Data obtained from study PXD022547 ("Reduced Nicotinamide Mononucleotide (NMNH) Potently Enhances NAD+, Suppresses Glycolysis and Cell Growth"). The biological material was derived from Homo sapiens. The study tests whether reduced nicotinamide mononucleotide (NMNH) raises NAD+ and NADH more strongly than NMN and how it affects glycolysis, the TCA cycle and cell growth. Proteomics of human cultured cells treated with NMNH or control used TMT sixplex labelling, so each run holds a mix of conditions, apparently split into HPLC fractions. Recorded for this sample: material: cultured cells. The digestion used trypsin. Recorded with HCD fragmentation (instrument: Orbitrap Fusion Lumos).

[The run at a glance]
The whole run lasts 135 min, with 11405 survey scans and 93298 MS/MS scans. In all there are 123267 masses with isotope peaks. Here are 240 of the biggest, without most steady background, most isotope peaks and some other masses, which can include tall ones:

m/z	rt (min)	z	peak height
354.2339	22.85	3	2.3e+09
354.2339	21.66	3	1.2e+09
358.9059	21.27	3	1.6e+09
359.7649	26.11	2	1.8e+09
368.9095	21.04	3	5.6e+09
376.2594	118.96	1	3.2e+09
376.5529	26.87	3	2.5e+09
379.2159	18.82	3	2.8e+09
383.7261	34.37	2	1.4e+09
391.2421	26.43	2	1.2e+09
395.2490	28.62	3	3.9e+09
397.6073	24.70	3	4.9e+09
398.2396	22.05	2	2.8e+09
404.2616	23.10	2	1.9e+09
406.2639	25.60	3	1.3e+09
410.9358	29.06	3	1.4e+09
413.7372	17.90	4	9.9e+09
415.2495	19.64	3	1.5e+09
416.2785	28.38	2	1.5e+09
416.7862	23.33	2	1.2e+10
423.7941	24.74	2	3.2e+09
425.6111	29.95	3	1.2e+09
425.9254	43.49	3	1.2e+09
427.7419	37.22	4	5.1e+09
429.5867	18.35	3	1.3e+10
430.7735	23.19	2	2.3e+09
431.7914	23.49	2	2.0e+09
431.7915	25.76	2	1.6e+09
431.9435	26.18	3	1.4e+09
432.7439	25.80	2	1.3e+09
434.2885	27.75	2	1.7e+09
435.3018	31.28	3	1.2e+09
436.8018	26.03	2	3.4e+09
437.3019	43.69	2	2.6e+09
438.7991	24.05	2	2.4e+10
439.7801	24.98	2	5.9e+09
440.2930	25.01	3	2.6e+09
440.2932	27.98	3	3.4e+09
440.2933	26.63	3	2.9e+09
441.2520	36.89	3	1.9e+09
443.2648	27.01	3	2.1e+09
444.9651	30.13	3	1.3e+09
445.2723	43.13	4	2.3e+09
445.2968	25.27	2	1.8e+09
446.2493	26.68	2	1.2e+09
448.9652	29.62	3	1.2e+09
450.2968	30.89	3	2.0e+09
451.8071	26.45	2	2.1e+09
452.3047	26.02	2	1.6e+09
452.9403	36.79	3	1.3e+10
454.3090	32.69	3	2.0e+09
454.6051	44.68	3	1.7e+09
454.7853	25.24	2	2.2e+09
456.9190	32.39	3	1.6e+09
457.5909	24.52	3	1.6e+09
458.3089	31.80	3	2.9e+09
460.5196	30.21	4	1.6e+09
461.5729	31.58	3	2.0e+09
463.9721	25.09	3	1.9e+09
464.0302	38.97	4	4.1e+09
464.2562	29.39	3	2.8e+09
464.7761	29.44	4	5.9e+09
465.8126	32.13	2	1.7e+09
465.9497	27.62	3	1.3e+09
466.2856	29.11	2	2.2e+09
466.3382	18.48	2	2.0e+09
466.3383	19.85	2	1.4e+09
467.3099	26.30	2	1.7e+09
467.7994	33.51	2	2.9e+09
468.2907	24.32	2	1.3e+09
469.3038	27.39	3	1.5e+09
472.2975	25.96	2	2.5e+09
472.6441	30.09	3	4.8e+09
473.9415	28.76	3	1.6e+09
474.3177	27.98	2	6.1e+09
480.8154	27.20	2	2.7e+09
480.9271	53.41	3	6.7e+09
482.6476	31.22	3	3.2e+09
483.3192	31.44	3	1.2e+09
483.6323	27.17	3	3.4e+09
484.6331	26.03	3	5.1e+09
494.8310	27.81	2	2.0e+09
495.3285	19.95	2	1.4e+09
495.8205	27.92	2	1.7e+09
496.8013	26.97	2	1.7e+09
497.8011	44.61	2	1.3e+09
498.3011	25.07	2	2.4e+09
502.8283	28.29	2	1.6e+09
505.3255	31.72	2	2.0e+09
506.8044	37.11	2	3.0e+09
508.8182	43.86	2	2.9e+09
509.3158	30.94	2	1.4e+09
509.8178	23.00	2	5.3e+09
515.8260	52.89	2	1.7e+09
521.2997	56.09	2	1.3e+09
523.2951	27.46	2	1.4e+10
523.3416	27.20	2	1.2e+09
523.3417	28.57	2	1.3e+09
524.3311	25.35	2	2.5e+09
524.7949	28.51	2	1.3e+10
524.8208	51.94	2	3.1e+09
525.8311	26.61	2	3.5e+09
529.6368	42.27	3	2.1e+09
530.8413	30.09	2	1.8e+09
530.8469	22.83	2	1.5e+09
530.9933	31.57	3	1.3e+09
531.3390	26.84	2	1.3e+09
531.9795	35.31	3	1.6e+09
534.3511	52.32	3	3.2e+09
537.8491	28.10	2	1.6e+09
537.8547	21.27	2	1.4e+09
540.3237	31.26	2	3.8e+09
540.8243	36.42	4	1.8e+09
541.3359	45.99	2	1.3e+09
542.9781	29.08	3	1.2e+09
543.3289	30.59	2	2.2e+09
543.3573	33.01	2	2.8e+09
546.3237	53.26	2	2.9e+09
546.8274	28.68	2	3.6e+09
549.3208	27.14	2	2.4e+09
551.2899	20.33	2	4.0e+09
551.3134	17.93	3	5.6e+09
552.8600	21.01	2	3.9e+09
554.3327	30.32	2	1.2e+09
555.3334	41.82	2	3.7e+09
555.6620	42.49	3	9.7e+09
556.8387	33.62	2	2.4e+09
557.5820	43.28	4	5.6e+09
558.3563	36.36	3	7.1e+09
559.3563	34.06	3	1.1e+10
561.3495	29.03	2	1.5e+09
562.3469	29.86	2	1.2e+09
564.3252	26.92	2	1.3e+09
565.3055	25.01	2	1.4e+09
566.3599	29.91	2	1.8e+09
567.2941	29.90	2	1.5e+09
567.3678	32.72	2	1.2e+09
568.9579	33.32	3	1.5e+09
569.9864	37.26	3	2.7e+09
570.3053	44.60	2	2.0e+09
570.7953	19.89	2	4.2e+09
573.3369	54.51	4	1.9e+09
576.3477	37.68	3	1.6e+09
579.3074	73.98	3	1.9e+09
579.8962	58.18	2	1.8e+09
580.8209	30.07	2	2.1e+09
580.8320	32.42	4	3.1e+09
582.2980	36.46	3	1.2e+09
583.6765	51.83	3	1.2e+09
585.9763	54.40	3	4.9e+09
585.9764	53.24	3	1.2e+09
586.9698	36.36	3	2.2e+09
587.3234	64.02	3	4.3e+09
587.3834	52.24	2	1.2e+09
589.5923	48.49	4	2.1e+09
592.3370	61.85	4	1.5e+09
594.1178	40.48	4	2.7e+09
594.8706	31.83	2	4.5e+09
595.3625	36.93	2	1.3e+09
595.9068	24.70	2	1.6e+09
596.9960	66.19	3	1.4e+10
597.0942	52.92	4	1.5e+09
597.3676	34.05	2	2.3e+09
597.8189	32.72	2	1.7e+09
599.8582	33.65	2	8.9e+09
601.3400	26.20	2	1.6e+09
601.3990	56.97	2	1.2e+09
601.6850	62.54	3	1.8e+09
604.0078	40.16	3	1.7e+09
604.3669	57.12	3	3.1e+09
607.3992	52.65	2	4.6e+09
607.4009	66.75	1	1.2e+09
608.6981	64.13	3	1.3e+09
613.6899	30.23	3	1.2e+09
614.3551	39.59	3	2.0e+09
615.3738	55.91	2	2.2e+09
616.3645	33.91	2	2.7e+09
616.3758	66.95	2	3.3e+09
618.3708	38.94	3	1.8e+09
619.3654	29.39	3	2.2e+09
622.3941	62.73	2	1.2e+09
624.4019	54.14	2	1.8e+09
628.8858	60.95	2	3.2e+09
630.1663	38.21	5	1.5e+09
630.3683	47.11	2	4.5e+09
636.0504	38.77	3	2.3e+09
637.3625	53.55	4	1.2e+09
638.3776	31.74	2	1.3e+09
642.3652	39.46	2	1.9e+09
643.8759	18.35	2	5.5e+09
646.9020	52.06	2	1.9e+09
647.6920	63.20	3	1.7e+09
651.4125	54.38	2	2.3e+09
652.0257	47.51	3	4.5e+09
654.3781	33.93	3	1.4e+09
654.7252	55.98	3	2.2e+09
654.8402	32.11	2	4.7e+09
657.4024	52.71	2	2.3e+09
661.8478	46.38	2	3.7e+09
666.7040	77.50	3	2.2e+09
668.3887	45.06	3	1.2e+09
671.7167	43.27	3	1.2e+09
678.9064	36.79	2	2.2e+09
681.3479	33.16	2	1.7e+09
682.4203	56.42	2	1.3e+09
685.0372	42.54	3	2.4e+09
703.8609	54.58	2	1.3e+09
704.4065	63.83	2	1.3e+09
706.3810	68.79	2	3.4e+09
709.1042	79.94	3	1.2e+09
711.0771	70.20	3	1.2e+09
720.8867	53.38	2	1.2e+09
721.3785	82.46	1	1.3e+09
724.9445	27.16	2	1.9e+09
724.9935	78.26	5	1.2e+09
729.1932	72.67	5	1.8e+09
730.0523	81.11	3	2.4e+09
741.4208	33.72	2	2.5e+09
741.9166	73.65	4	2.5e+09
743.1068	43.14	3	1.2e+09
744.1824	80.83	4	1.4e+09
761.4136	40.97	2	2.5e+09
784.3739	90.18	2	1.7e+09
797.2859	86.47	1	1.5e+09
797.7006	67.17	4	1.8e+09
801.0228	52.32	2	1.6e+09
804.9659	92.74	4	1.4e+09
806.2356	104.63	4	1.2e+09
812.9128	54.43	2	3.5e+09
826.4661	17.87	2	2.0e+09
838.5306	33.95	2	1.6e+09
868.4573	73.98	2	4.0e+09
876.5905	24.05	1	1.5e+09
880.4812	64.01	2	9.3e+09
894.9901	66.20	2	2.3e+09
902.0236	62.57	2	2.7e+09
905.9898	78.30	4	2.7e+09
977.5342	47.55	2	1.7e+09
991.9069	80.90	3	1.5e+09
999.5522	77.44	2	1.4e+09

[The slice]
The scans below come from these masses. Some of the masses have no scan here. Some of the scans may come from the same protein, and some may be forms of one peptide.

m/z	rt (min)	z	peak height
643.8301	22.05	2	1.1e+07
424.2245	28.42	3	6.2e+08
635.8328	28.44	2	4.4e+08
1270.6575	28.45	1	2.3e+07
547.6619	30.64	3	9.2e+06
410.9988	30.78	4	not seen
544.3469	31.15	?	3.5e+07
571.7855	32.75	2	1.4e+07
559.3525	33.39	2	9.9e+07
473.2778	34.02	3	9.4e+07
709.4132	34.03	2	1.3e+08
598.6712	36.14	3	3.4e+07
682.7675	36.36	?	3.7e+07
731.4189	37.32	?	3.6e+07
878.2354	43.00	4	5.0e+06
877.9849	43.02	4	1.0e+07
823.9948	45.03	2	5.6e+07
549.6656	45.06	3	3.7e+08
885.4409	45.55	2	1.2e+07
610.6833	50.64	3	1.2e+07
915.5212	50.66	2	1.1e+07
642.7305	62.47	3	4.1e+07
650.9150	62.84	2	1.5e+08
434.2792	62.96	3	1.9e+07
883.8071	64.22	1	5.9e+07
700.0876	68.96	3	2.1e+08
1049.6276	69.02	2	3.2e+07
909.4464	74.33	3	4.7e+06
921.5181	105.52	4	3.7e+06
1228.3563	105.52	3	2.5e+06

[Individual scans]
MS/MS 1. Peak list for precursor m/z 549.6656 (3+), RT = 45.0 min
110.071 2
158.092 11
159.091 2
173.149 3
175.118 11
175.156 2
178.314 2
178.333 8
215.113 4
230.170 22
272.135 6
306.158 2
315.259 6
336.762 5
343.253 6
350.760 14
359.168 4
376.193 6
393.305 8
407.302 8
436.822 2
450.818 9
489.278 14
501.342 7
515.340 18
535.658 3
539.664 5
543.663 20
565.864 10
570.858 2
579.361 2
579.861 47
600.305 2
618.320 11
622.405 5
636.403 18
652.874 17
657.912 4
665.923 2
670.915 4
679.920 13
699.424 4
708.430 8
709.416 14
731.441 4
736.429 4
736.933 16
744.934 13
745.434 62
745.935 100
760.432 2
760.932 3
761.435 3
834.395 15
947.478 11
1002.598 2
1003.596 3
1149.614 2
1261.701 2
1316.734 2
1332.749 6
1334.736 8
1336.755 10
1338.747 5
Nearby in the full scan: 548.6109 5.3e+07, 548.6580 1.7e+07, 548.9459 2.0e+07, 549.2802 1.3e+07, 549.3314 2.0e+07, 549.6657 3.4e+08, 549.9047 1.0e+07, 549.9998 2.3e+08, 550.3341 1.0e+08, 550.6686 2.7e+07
Assignments: y1 at 175.118; y4 at 376.193; y5 at 489.278; y6 at 618.320; y8 at 834.395; y9 at 947.478; y10^2 at 652.874; b1 at 343.253; b2^2 at 350.760; b3^2 at 407.302; b4^2 at 450.818; b5^2 at 515.340; b6^2 at 579.861; b7^2 at 636.403; b8^2 at 679.920; b9^2 at 708.430; b10^2 at 736.933; y1-NH3 at 158.092; y2-NH3 at 215.113; y3-NH3 at 272.135; y4-NH3 at 359.168; y6-H2O at 600.305; b6-H2O^2 at 570.858; b8-H2O^2 at 670.915; b9-H2O^2 at 699.424; a1 at 315.259; p-H2O^3 at 543.663; intact tag at 230.170
Peptide: [TMT6plex]-LK[TMT6plex]LSEELSGGR, 0.99

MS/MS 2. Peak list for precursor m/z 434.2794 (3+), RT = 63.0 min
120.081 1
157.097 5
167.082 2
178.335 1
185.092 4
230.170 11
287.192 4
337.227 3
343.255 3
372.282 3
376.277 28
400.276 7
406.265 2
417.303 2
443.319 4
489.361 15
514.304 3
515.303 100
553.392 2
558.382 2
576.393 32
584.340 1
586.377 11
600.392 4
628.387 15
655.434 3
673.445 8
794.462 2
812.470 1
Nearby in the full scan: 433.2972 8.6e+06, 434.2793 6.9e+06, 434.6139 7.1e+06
Assignments: y1 at 376.277; y2 at 489.361; y3 at 576.393; y4 at 673.445; y4^2 at 337.227; b1 at 287.192; b2 at 400.276; b3 at 515.303; b4 at 628.387; b6 at 812.470; y3-H2O at 558.382; y4-H2O at 655.434; b6-H2O at 794.462; a2 at 372.282; a4 at 600.392; int. PS-CO at 157.097; int. PS-H2O at 167.082; int. PS at 185.092; intact tag at 230.170
Peptide: [TMT6plex]-GLDIPSIK[TMT6plex], 0.99

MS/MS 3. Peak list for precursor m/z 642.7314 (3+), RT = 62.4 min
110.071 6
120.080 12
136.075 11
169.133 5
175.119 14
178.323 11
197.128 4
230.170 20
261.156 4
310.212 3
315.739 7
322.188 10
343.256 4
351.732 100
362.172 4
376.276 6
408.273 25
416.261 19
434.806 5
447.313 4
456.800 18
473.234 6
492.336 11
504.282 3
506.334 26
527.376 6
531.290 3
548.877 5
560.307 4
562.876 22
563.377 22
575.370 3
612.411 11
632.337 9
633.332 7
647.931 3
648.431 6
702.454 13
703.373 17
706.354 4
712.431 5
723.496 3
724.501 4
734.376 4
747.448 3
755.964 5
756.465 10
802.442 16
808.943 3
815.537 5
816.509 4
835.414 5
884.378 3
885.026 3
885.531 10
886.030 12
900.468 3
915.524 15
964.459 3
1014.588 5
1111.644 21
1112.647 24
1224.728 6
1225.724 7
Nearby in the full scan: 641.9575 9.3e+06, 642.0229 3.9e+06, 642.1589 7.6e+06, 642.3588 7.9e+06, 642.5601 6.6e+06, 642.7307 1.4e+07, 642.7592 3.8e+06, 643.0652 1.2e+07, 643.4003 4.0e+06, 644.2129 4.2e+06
Assignments: y1 at 175.119; y4 at 416.261; y5 at 531.290; y6 at 632.337; y7 at 703.373; y8 at 802.442; y9 at 915.524; y10 at 1014.588; y11 at 1111.644; y12 at 1224.728; b2 at 702.454; b2^2 at 351.732; b3 at 815.537; b3^2 at 408.273; b4^2 at 456.800; b5^2 at 506.334; b6^2 at 562.876; b7^2 at 612.411; b8^2 at 647.931; b10^2 at 755.964; b10-NH3^2 at 747.448; int. PV-CO at 169.133; int. PV at 197.128; int. IPV at 310.212; intact tag at 230.170; b6^2 M+1 at 563.377; y11 M+1 at 1112.647; y12 M+1 at 1225.724
Peptide: [TMT6plex]-K[TMT6plex]DIPVLVATDVAAR, 0.99

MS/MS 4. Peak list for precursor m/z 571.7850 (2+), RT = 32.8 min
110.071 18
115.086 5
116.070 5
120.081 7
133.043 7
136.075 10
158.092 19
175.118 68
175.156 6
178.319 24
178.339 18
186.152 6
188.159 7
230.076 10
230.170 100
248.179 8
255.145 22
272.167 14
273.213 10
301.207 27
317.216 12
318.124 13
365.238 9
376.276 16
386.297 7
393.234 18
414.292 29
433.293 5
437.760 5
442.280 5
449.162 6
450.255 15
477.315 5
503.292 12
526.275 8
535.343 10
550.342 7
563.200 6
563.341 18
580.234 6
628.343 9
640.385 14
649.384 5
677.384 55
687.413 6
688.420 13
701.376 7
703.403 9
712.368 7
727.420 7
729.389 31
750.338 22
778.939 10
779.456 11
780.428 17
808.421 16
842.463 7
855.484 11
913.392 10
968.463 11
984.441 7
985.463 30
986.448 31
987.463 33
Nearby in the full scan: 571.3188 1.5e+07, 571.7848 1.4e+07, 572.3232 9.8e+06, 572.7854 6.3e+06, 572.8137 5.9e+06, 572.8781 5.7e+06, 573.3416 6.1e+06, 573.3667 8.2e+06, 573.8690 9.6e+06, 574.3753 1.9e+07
Assignments: y1 at 175.118; y4 at 580.234; y6 at 750.338; b1 at 393.234; b2 at 450.255; b3 at 563.341; b4 at 677.384; b5 at 808.421; b6 at 968.463; y1-NH3 at 158.092; y2-NH3 at 318.124; y3-NH3 at 449.162; y4-NH3 at 563.200; a1 at 365.238; a3 at 535.343; a4 at 649.384; a5 at 780.428; immonium C(cam) at 133.043; immonium Y at 136.075; intact tag at 230.170
Peptide: [TMT6plex]-YGLNMC[Carbamidomethyl]R, 0.99

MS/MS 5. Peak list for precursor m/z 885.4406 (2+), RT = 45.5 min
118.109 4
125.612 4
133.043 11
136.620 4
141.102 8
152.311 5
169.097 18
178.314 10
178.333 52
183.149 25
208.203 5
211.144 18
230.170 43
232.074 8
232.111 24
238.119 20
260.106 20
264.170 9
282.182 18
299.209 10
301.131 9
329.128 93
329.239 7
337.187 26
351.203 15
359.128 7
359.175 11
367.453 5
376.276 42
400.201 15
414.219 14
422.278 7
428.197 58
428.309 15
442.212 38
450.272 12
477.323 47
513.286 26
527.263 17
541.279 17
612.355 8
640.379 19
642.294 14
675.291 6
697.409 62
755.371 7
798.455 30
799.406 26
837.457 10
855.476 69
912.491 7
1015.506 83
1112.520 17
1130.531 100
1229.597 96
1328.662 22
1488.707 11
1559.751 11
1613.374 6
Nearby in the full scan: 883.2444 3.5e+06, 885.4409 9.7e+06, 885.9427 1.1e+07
Assignments: y1 at 376.276; y2 at 477.323; y3 at 640.379; y4 at 697.409; y5 at 798.455; y6 at 855.476; y7 at 1015.506; y8 at 1130.531; y9 at 1229.597; y10 at 1328.662; y11 at 1488.707; y12 at 1559.751; b2 at 211.144; b3 at 282.182; b4 at 442.212; b5 at 541.279; b7 at 755.371; y6-H2O at 837.457; y8-H2O at 1112.520; b3-H2O at 264.170; a2 at 183.149; a4 at 414.219; a5 at 513.286; int. PA-CO at 141.102; int. PA at 169.097; int. AC[Carbamidomethyl] at 232.074; int. C[Carbamidomethyl]V-CO at 232.111; int. C[Carbamidomethyl]V at 260.106; int. PAC[Carbamidomethyl] at 329.128; int. C[Carbamidomethyl]VV at 359.175; int. PAC[Carbamidomethyl]V at 428.197; int. PAC[Carbamidomethyl]VV at 527.263; int. PAC[Carbamidomethyl]VVD at 642.294; immonium C(cam) at 133.043; intact tag at 230.170
Peptide: LPAC[Carbamidomethyl]VVDC[Carbamidomethyl]GTGYTK[TMT6plex], 0.99

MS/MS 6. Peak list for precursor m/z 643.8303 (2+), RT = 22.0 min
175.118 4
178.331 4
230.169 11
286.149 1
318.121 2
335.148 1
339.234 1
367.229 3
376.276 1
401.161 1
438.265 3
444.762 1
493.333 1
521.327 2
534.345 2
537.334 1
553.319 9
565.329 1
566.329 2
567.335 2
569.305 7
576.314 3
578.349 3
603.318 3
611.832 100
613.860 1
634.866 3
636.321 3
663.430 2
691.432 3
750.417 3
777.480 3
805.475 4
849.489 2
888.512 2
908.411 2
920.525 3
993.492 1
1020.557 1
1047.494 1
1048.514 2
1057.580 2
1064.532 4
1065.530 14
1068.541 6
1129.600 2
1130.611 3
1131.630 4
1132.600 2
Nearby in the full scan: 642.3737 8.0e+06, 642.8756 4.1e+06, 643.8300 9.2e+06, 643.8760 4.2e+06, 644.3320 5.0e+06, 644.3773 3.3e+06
Assignments: y1 at 175.118; y2 at 335.148; b2 at 521.327; b3 at 578.349; b4 at 691.432; b5 at 805.475; y2-NH3 at 318.121; b6-CH4SO at 888.512; a2 at 493.333; a5 at 777.480; p-CH4SO^2 at 611.832; intact tag at 230.169
Peptide: K[TMT6plex]YGLNM[Oxidation]C[Carbamidomethyl]R, 0.80; or [TMT6plex]-KYGLNM[Oxidation]C[Carbamidomethyl]R, 0.05
The site of the modification is ambiguous.

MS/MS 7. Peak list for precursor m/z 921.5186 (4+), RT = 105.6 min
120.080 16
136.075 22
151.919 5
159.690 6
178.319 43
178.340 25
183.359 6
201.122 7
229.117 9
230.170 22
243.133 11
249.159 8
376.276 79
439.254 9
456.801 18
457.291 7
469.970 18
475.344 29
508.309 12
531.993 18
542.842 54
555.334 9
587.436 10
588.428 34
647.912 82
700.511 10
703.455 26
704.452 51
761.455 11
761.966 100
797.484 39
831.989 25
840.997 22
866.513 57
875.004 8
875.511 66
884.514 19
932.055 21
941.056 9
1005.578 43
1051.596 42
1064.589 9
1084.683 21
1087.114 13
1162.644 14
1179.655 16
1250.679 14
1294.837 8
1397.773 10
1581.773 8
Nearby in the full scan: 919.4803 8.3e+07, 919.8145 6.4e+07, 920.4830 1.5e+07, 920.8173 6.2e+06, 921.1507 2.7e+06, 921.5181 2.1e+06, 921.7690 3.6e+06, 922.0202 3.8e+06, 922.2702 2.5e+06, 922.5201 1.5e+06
Assignments: y1 at 376.276; y2 at 475.344; y3 at 588.428; y4 at 703.455; y5 at 866.513; y7 at 1051.596; y8 at 1179.655; y9 at 1250.679; y10 at 1397.773; b1 at 587.436; b2 at 700.511; b4^2 at 456.801; b6 at 1084.683; b6^2 at 542.842; b8^2 at 647.912; b9^2 at 704.452; b10^2 at 761.966; b11^2 at 797.484; b12^2 at 840.997; b13^2 at 884.514; b14^2 at 941.056; b15^2 at 1005.578; b16^2 at 1087.114; y8-NH3 at 1162.644; b12-H2O^2 at 831.989; b13-H2O^2 at 875.511; b14-H2O^2 at 932.055; int. SL at 201.122; int. LD at 229.117; int. LE at 243.133; int. PLLD at 439.254; immonium F at 120.080; immonium Y at 136.075; intact tag at 230.170
Peptide: [TMT6plex]-K[TMT6plex]IPDATPLLDASSLEYLFAQGQYDLVK[TMT6plex], 0.99

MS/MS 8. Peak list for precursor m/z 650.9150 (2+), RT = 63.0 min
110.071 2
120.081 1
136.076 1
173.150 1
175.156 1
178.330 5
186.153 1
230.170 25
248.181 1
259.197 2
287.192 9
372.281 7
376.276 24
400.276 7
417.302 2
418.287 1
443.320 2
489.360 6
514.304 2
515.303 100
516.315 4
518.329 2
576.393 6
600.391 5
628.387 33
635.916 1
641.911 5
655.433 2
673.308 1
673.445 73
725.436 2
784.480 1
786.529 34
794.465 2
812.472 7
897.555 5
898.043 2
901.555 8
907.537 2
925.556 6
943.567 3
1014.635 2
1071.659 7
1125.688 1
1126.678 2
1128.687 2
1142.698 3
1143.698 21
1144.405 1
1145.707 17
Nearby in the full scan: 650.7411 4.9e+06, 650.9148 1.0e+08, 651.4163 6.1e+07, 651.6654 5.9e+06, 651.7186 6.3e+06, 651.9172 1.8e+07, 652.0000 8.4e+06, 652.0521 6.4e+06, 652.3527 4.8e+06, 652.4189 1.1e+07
The same neutral mass as scan 2, at another charge and at about the same time. Recurring here: scan 2's b2, b3, b4, b6, y1, y2, y3 and y4.
Assignments: y1 at 376.276; y2 at 489.360; y3 at 576.393; y4 at 673.445; y5 at 786.529; y6 at 901.555; y7 at 1014.635; b1 at 287.192; b2 at 400.276; b3 at 515.303; b4 at 628.387; b5 at 725.436; b6 at 812.472; b7 at 925.556; y4-H2O at 655.433; b6-H2O at 794.465; b7-H2O at 907.537; a1 at 259.197; a2 at 372.281; a4 at 600.391; a6 at 784.480; a7 at 897.555; p-H2O^2 at 641.911; intact tag at 230.170
Peptide: [TMT6plex]-GLDIPSIK[TMT6plex], 0.99

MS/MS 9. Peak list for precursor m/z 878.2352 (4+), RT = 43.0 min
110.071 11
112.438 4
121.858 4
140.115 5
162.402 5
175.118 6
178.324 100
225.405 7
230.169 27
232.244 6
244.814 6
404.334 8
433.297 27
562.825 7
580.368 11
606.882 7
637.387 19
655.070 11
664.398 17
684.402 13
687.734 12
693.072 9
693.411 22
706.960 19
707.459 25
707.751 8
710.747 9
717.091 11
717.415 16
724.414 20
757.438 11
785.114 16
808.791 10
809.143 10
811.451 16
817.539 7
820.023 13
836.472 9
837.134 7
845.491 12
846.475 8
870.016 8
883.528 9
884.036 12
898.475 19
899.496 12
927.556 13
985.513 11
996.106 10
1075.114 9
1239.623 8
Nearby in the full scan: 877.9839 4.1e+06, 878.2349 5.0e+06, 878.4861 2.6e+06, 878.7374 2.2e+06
Assignments: y2 at 433.297; y3 at 580.368; y4 at 637.387; y5 at 724.414; y6 at 811.451; y7 at 898.475; y8 at 985.513; b6^2 at 706.960; b9^2 at 883.528; b12^3 at 693.072; immonium H at 110.071; intact tag at 230.169; b12^3 M+1 at 693.411; b6^2 M+1 at 707.459; b9^2 M+1 at 884.036
Peptide: [TMT6plex]-K[TMT6plex]EEPK[TMT6plex]LPQQSHSAFGATSSSSGFGK[TMT6plex] isolated at M+1, 0.75; or [TMT6plex]-K[TMT6plex]EEPK[TMT6plex]LPQQ[Deamidated]SHSAFGATSSSSGFGK[TMT6plex], 0.05; or [TMT6plex]-K[TMT6plex]EEPK[TMT6plex]LPQ[Deamidated]QSHSAFGATSSSSGFGK[TMT6plex], 0.05
A deamidated peptide is hard to tell from a heavier isotope of the unmodified one.

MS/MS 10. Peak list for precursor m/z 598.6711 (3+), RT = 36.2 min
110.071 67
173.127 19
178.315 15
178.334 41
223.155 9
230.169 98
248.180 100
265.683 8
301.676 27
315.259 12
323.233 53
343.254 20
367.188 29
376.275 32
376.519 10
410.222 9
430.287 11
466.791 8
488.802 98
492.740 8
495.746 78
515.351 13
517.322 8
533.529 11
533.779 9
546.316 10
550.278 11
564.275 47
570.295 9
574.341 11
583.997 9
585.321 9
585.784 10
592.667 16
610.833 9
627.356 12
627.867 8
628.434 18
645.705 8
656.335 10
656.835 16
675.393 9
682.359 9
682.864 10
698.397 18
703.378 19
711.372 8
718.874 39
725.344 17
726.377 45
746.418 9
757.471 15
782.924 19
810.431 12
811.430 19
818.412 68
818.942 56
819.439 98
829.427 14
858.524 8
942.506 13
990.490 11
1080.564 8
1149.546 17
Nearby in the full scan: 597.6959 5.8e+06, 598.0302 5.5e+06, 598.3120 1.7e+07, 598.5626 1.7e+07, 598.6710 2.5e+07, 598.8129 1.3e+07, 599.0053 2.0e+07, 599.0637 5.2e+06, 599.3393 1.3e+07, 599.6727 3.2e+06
Assignments: y1 at 376.275; y3^2 at 323.233; y6^2 at 488.802; y7^2 at 546.316; y8^2 at 610.833; y10^2 at 682.864; y11^2 at 726.377; b1 at 343.254; b2 at 430.287; b3 at 517.322; b4 at 574.341; b5 at 703.378; b6 at 818.412; b9 at 1149.546; y2-NH3 at 515.351; y3-NH3 at 628.434; y4-NH3 at 757.471; y5-NH3 at 858.524; a1 at 315.259; p-H2O^3 at 592.667; intact tag at 230.169
Peptide: [TMT6plex]-LSSGEDTTELRK[TMT6plex], 0.99

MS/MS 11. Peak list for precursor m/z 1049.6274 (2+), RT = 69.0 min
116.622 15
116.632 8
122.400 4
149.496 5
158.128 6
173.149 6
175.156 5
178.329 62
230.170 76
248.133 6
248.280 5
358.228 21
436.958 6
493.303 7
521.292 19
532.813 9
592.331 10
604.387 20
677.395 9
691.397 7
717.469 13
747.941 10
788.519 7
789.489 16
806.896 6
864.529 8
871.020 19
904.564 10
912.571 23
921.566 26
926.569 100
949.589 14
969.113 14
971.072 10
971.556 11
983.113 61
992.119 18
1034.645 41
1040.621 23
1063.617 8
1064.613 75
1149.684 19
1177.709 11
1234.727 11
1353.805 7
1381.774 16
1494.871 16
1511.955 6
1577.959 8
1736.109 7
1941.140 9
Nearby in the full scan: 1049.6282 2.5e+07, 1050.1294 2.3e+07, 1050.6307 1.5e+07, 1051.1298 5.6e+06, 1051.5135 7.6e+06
Assignments: y3 at 604.387; y4 at 717.469; y5 at 864.529; y6 at 921.566; y7 at 1034.645; y8 at 1149.684; y10 at 1577.959; y10^2 at 789.489; y11^2 at 871.020; b1 at 358.228; b2 at 521.292; b3 at 592.331; b4 at 949.589; b5 at 1064.613; b6 at 1177.709; b7 at 1234.727; b8 at 1381.774; b8^2 at 691.397; b9 at 1494.871; b9^2 at 747.941; b10^2 at 926.569; b11^2 at 983.113; a2 at 493.303; p-H2O^2 at 1040.621; intact tag at 230.170
Peptide: [TMT6plex]-QYAK[TMT6plex]DIGFIK[TMT6plex]LD, 0.99

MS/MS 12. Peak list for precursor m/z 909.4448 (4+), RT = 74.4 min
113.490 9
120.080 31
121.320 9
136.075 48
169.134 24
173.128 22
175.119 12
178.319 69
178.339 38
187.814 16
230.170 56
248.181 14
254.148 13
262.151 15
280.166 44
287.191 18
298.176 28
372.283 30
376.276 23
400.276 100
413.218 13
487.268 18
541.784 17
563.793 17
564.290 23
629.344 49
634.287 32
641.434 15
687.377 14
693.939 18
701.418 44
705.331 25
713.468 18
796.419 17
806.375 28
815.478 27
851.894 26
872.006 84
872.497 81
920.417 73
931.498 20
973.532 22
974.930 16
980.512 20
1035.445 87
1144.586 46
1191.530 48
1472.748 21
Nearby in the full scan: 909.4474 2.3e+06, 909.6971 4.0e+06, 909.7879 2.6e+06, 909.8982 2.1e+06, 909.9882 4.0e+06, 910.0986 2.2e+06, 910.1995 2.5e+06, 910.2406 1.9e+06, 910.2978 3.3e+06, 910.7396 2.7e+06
Assignments: y1 at 175.119; y2 at 262.151; y6 at 634.287; y7 at 705.331; y8 at 806.375; y9 at 920.417; y10 at 1035.445; y12 at 1191.530; y18^2 at 851.894; b1 at 287.191; b2 at 400.276; b5 at 701.418; b8 at 973.532; b10 at 1144.586; y20-H2O^2 at 974.930; a2 at 372.283; int. PVT-H2O at 280.166; int. PVT at 298.176; immonium F at 120.080; immonium Y at 136.075; intact tag at 230.170
Peptide: [TMT6plex]-GIPGFGNTGNISGAPVTYPSAGAQGVN[Deamidated]NTASGNNSR, 0.85

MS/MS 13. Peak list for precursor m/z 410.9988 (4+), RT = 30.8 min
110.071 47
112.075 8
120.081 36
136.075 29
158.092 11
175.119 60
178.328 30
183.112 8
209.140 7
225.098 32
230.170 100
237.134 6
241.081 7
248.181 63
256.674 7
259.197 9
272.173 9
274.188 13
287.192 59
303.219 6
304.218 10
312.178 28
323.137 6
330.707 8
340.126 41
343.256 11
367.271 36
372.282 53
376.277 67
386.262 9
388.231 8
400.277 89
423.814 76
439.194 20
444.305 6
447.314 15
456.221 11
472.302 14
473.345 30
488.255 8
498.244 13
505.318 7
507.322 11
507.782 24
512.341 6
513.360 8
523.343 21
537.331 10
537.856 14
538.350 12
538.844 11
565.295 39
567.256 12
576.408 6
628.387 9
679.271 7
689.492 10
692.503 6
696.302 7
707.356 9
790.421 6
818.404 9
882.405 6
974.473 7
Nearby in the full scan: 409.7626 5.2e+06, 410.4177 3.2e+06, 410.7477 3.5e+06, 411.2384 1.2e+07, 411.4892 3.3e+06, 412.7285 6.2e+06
Assignments: y1 at 376.277; y2^2 at 367.271; y3^2 at 423.814; y4^2 at 473.345; b2 at 225.098; b3 at 340.126; b4 at 439.194; b5 at 567.256; b6 at 696.302; b6-NH3 at 679.271; immonium H at 110.071; intact tag at 230.170
Peptide: SHDVQEVLK[TMT6plex]K[TMT6plex], 0.99

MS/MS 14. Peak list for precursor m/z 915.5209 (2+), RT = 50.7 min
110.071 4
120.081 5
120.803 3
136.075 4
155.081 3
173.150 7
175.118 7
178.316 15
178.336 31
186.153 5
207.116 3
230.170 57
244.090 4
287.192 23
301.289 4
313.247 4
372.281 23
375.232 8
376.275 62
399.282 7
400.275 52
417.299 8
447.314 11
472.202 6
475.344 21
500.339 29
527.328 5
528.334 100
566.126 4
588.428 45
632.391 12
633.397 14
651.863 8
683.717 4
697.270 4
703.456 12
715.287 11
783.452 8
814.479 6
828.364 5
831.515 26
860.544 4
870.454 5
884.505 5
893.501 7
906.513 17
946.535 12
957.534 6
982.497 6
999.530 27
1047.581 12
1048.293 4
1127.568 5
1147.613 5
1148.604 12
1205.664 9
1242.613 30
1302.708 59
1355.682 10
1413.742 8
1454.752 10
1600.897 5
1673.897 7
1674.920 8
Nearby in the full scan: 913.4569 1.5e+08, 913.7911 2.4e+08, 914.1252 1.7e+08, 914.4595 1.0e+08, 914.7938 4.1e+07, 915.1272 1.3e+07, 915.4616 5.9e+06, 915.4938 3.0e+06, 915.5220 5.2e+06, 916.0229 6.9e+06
Assignments: y1 at 376.275; y2 at 475.344; y3 at 588.428; y4 at 703.456; y5 at 831.515; y6 at 946.535; y7 at 1047.581; y9 at 1205.664; y10 at 1302.708; y10^2 at 651.863; b1 at 287.192; b2 at 400.275; b3 at 528.334; b6 at 783.452; b7 at 884.505; b8 at 999.530; b10 at 1242.613; b11 at 1355.682; b12 at 1454.752; y5-NH3 at 814.479; y11-NH3 at 1413.742; b8-NH3 at 982.497; a2 at 372.281; a3 at 500.339; p-H2O^2 at 906.513; int. PG at 155.081; int. DQ at 244.090; int. DQDL at 472.202; intact tag at 230.170
Peptide: [TMT6plex]-GLQPGTTDQDLVK[TMT6plex], 0.99

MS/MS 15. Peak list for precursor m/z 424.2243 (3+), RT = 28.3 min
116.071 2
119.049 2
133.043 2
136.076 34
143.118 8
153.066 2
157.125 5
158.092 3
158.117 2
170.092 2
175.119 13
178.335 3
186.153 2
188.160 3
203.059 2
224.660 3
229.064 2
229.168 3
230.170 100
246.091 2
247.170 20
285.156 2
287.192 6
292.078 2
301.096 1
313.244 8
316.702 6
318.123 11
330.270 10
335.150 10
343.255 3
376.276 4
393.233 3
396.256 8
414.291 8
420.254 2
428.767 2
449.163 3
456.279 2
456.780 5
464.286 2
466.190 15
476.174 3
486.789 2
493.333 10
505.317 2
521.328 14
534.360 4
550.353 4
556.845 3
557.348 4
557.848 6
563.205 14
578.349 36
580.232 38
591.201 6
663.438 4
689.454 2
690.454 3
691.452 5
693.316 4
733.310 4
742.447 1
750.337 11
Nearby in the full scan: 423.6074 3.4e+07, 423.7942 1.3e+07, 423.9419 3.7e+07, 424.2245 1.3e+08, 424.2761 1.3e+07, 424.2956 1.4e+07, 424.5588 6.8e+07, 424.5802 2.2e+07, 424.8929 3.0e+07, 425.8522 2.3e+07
Relative to scan 4, the neutral mass is about 128.10 Da heavier. Recurring here: scan 4's y1, y4 and y6. Shifted by that mass: scan 4's b1 to 521.328 (b2 here), b2 to 578.349 (b3 here).
Assignments: y1 at 175.119; y2 at 335.150; y3 at 466.190; y4 at 580.232; y5 at 693.316; y6 at 750.337; b2 at 521.328; b3 at 578.349; y1-NH3 at 158.092; y2-NH3 at 318.123; y3-NH3 at 449.163; y4-NH3 at 563.205; y6-NH3 at 733.310; a1 at 330.270; a2 at 493.333; a3 at 550.353; int. NM at 246.091; int. GLN at 285.156; int. MC[Carbamidomethyl] at 292.078; immonium C(cam) at 133.043; immonium Y at 136.076; intact tag at 230.170
Peptide: K[TMT6plex]YGLNMC[Carbamidomethyl]R, 0.95

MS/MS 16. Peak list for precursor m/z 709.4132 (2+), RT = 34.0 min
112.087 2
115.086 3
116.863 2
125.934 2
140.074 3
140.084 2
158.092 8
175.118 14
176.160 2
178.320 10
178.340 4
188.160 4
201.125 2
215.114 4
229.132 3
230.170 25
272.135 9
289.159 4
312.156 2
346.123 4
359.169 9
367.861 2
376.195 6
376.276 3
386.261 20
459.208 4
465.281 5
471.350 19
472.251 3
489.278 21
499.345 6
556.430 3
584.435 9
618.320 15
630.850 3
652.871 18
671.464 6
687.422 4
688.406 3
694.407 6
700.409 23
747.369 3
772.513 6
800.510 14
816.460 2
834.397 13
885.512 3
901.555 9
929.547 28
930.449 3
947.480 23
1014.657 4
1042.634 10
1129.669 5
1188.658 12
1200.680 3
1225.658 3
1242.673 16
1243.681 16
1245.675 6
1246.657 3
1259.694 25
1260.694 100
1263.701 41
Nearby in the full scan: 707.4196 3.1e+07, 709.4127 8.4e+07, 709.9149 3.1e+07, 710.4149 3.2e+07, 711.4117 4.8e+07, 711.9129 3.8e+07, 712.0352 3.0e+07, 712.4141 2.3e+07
Relative to scan 1, this peptide measures about 229.16 Da lighter. The peaks in common include scan 1's y1, y4, y5, y6, y8, y9 and y10^2. Shifted by that mass, divided by the ion's charge: scan 1's b6^2 to 465.281.
Assignments: y1 at 175.118; y3 at 289.159; y4 at 376.195; y5 at 489.278; y6 at 618.320; y7 at 747.369; y8 at 834.397; y9 at 947.480; y10^2 at 652.871; b2 at 471.350; b3 at 584.435; b4 at 671.464; b5 at 800.510; b6 at 929.547; b6^2 at 465.281; b7 at 1042.634; b8 at 1129.669; y1-NH3 at 158.092; y2-NH3 at 215.114; y3-NH3 at 272.135; y4-NH3 at 359.169; y5-NH3 at 472.251; y9-NH3 at 930.449; a5 at 772.513; a6 at 901.555; p-H2O^2 at 700.409; int. LS at 201.125; int. SEE at 346.123; int. LSEE at 459.208; int. K[TMT6plex]LSE at 687.422; immonium R-NH3 at 112.087; intact tag at 230.170
Peptide: LK[TMT6plex]LSEELSGGR, 0.99

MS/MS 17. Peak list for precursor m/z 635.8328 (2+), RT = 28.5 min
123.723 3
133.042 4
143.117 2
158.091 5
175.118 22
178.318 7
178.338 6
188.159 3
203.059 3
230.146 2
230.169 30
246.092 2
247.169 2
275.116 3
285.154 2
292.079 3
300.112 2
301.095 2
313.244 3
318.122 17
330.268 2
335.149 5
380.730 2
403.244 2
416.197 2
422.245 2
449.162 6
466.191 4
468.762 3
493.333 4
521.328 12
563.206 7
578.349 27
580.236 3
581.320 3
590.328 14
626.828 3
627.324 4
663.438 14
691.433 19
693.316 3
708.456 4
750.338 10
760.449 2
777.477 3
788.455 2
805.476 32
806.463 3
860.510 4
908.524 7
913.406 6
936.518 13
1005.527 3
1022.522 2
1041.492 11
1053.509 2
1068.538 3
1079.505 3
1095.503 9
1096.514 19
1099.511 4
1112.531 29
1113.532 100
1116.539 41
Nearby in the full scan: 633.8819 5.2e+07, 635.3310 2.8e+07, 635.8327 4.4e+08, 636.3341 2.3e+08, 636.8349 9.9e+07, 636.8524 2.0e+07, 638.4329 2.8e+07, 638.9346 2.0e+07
Same neutral mass as scan 15, in a different charge state and at about the same time. A modification may sit on another residue here, which would move the fragments between the two sites. The peaks in common include scan 15's b2, b3, y1, y2, y3, y4, y5 and y6.
Assignments: y1 at 175.118; y2 at 335.149; y3 at 466.191; y4 at 580.236; y5 at 693.316; y6 at 750.338; y7 at 913.406; b2 at 521.328; b3 at 578.349; b4 at 691.433; b5 at 805.476; b5^2 at 403.244; b6 at 936.518; b6^2 at 468.762; y1-NH3 at 158.091; y2-NH3 at 318.122; y3-NH3 at 449.162; y4-NH3 at 563.206; b5-NH3 at 788.455; a1 at 330.268; a2 at 493.333; a4 at 663.438; a5 at 777.477; a6 at 908.524; p-H2O^2 at 626.828; p-NH3^2 at 627.324; int. GLN at 285.154; int. GLNM at 416.197; immonium C(cam) at 133.042; intact tag at 230.169
Peptide: [TMT6plex]-KYGLNMC[Carbamidomethyl]R, 0.60; or K[TMT6plex]YGLNMC[Carbamidomethyl]R, 0.35
The site of the modification is ambiguous.

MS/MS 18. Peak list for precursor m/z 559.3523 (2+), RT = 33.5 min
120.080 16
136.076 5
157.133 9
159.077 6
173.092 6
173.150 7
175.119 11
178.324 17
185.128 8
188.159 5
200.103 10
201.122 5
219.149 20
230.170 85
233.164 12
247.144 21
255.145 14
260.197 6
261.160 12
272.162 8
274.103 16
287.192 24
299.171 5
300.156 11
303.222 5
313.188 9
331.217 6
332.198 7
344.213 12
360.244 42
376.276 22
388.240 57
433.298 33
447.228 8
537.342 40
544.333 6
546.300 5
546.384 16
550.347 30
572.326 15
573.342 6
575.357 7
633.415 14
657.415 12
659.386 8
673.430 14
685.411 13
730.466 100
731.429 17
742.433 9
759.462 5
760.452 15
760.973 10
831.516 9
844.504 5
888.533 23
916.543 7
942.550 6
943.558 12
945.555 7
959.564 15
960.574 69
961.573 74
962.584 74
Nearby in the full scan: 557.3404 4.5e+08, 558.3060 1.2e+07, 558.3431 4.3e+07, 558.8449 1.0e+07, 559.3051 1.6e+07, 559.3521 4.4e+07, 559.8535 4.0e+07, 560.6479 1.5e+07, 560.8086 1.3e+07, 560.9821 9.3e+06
Assignments: y1 at 376.276; y2 at 433.298; y3 at 546.384; y4 at 633.415; y5 at 730.466; y6 at 831.516; b1 at 287.192; b2 at 388.240; b4 at 572.326; b5 at 685.411; b6 at 742.433; a2 at 360.244; a4 at 544.333; a5 at 657.415; p-H2O^2 at 550.347; intact tag at 230.170
Peptide: [TMT6plex]-GTPSLGK[TMT6plex], 0.99

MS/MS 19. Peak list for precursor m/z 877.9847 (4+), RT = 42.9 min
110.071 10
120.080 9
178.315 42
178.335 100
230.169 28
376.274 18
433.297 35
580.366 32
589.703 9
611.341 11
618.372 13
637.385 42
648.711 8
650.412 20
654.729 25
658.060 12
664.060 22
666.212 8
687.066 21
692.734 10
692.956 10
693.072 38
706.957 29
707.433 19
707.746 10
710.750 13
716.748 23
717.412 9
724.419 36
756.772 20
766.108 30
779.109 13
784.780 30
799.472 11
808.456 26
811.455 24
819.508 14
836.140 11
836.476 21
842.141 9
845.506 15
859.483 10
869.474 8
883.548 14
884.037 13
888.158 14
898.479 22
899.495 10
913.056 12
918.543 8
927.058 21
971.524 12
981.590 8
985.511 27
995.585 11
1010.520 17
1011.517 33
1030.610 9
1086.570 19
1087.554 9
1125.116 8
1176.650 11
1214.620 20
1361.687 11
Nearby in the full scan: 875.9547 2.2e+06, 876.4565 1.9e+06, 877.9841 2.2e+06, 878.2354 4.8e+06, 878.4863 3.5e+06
Assignments: y1 at 376.274; y2 at 433.297; y3 at 580.366; y4 at 637.385; y5 at 724.419; y6 at 811.455; y7 at 898.479; y8 at 985.511; y9 at 1086.570; y11 at 1214.620; y12 at 1361.687; b3 at 845.506; b5^2 at 650.412; b6^2 at 706.957; b8^2 at 819.508; b9^2 at 883.548; b10^2 at 927.058; b10^3 at 618.372; b11^2 at 995.585; b11^3 at 664.060; b12^3 at 693.072; b13^3 at 716.748; b15^2 at 1176.650; b15^3 at 784.780; b16^3 at 808.456; b17^3 at 842.141; b10-NH3^2 at 918.543; immonium H at 110.071; immonium F at 120.080; intact tag at 230.169
Peptide: [TMT6plex]-K[TMT6plex]EEPK[TMT6plex]LPQQSHSAFGATSSSSGFGK[TMT6plex], 0.99

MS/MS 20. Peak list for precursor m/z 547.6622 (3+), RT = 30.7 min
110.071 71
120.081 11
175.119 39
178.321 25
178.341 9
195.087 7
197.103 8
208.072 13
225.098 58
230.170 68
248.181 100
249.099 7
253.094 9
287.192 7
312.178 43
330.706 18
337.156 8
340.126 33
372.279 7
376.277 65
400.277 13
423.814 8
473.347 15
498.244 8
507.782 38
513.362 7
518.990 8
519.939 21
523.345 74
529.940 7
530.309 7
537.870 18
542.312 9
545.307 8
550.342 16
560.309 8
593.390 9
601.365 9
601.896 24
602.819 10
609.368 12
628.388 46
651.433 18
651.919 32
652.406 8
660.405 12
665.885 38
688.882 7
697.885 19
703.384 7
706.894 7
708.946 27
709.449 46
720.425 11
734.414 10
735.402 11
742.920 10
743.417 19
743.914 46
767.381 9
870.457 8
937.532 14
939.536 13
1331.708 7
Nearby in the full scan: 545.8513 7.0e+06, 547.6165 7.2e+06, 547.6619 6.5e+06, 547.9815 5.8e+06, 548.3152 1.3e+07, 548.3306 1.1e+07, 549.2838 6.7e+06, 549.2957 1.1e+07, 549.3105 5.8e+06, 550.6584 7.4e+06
The same neutral mass as scan 13, at another charge and at about the same time. Shared peaks include scan 13's b2, b3, y1, y3^2 and y4^2.
Assignments: y1 at 376.277; y3^2 at 423.814; y4^2 at 473.347; y5^2 at 537.870; y6^2 at 601.896; y7^2 at 651.433; y8^2 at 708.946; b2 at 225.098; b3 at 340.126; y6-NH3^2 at 593.390; a2 at 197.103; immonium H at 110.071; intact tag at 230.170
Peptide: SHDVQEVLK[TMT6plex]K[TMT6plex], 0.99

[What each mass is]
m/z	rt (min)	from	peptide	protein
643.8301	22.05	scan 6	K[TMT6plex]YGLNM[Oxidation]C[Carbamidomethyl]R (site uncertain)	RPS29
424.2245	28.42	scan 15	K[TMT6plex]YGLNMC[Carbamidomethyl]R	RPS29
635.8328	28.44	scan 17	[TMT6plex]-KYGLNMC[Carbamidomethyl]R (site uncertain)	RPS29
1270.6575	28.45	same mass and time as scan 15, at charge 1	K[TMT6plex]YGLNMC[Carbamidomethyl]R	RPS29
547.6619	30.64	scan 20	SHDVQEVLK[TMT6plex]K[TMT6plex]	RBM27
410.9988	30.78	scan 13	SHDVQEVLK[TMT6plex]K[TMT6plex]	RBM27
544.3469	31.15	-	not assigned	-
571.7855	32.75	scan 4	[TMT6plex]-YGLNMC[Carbamidomethyl]R	RPS29
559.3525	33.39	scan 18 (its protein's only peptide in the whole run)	[TMT6plex]-GTPSLGK[TMT6plex]	HIRIP3 (rests on one peptide)
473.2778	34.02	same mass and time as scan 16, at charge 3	LK[TMT6plex]LSEELSGGR	ACTR3
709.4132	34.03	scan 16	LK[TMT6plex]LSEELSGGR	ACTR3
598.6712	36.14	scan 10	[TMT6plex]-LSSGEDTTELRK[TMT6plex]	RBM27
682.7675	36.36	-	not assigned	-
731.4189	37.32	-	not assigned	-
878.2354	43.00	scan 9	[TMT6plex]-K[TMT6plex]EEPK[TMT6plex]LPQQSHSAFGATSSSSGFGK[TMT6plex] isolated at M+1 (uncertain)	DDX42
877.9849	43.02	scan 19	[TMT6plex]-K[TMT6plex]EEPK[TMT6plex]LPQQSHSAFGATSSSSGFGK[TMT6plex]	DDX42
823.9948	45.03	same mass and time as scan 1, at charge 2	[TMT6plex]-LK[TMT6plex]LSEELSGGR	ACTR3
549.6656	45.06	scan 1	[TMT6plex]-LK[TMT6plex]LSEELSGGR	ACTR3
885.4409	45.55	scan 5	LPAC[Carbamidomethyl]VVDC[Carbamidomethyl]GTGYTK[TMT6plex]	ACTR3
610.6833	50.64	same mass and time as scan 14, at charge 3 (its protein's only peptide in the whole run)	[TMT6plex]-GLQPGTTDQDLVK[TMT6plex]	RBMS2 (rests on one peptide)
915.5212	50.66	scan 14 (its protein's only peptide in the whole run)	[TMT6plex]-GLQPGTTDQDLVK[TMT6plex]	RBMS2 (rests on one peptide)
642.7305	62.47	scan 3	[TMT6plex]-K[TMT6plex]DIPVLVATDVAAR	DDX42
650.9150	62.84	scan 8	[TMT6plex]-GLDIPSIK[TMT6plex]	DDX42
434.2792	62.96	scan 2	[TMT6plex]-GLDIPSIK[TMT6plex]	DDX42
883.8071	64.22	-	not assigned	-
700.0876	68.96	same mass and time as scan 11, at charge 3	[TMT6plex]-QYAK[TMT6plex]DIGFIK[TMT6plex]LD	RPS29
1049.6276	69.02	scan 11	[TMT6plex]-QYAK[TMT6plex]DIGFIK[TMT6plex]LD	RPS29
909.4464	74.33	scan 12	[TMT6plex]-GIPGFGNTGNISGAPVTYPSAGAQGVN[Deamidated]NTASGNNSR	DDX42
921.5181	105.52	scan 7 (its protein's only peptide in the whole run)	[TMT6plex]-K[TMT6plex]IPDATPLLDASSLEYLFAQGQYDLVK[TMT6plex]	JAK1 (rests on one peptide)
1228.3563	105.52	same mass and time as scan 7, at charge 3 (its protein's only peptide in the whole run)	[TMT6plex]-K[TMT6plex]IPDATPLLDASSLEYLFAQGQYDLVK[TMT6plex]	JAK1 (rests on one peptide)

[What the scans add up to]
- Scans 1, 5 and 16: 2 peptides of Actin-related protein 3 (ACTR3, P61158). These scans cover residues 5-18 and 347-357 of its 418 residues.
- Scans 2, 3, 8, 9, 12 and 19: 4 peptides of ATP-dependent RNA helicase DDX42 (DDX42, Q86XP3). These scans cover residues 26-50, 547-568 and 762-797 of its 938 residues.
- Scans 4, 6, 11, 15 and 17: 3 peptides of Small ribosomal subunit protein uS14 (RPS29, P62273). These scans cover residues 33-40 and 45-56 of its 56 residues.
- Scans 10, 13 and 20: 2 peptides of RNA-binding protein 27 (RBM27, Q9P2N5). These scans cover residues 806-815 and 913-924 of its 1060 residues.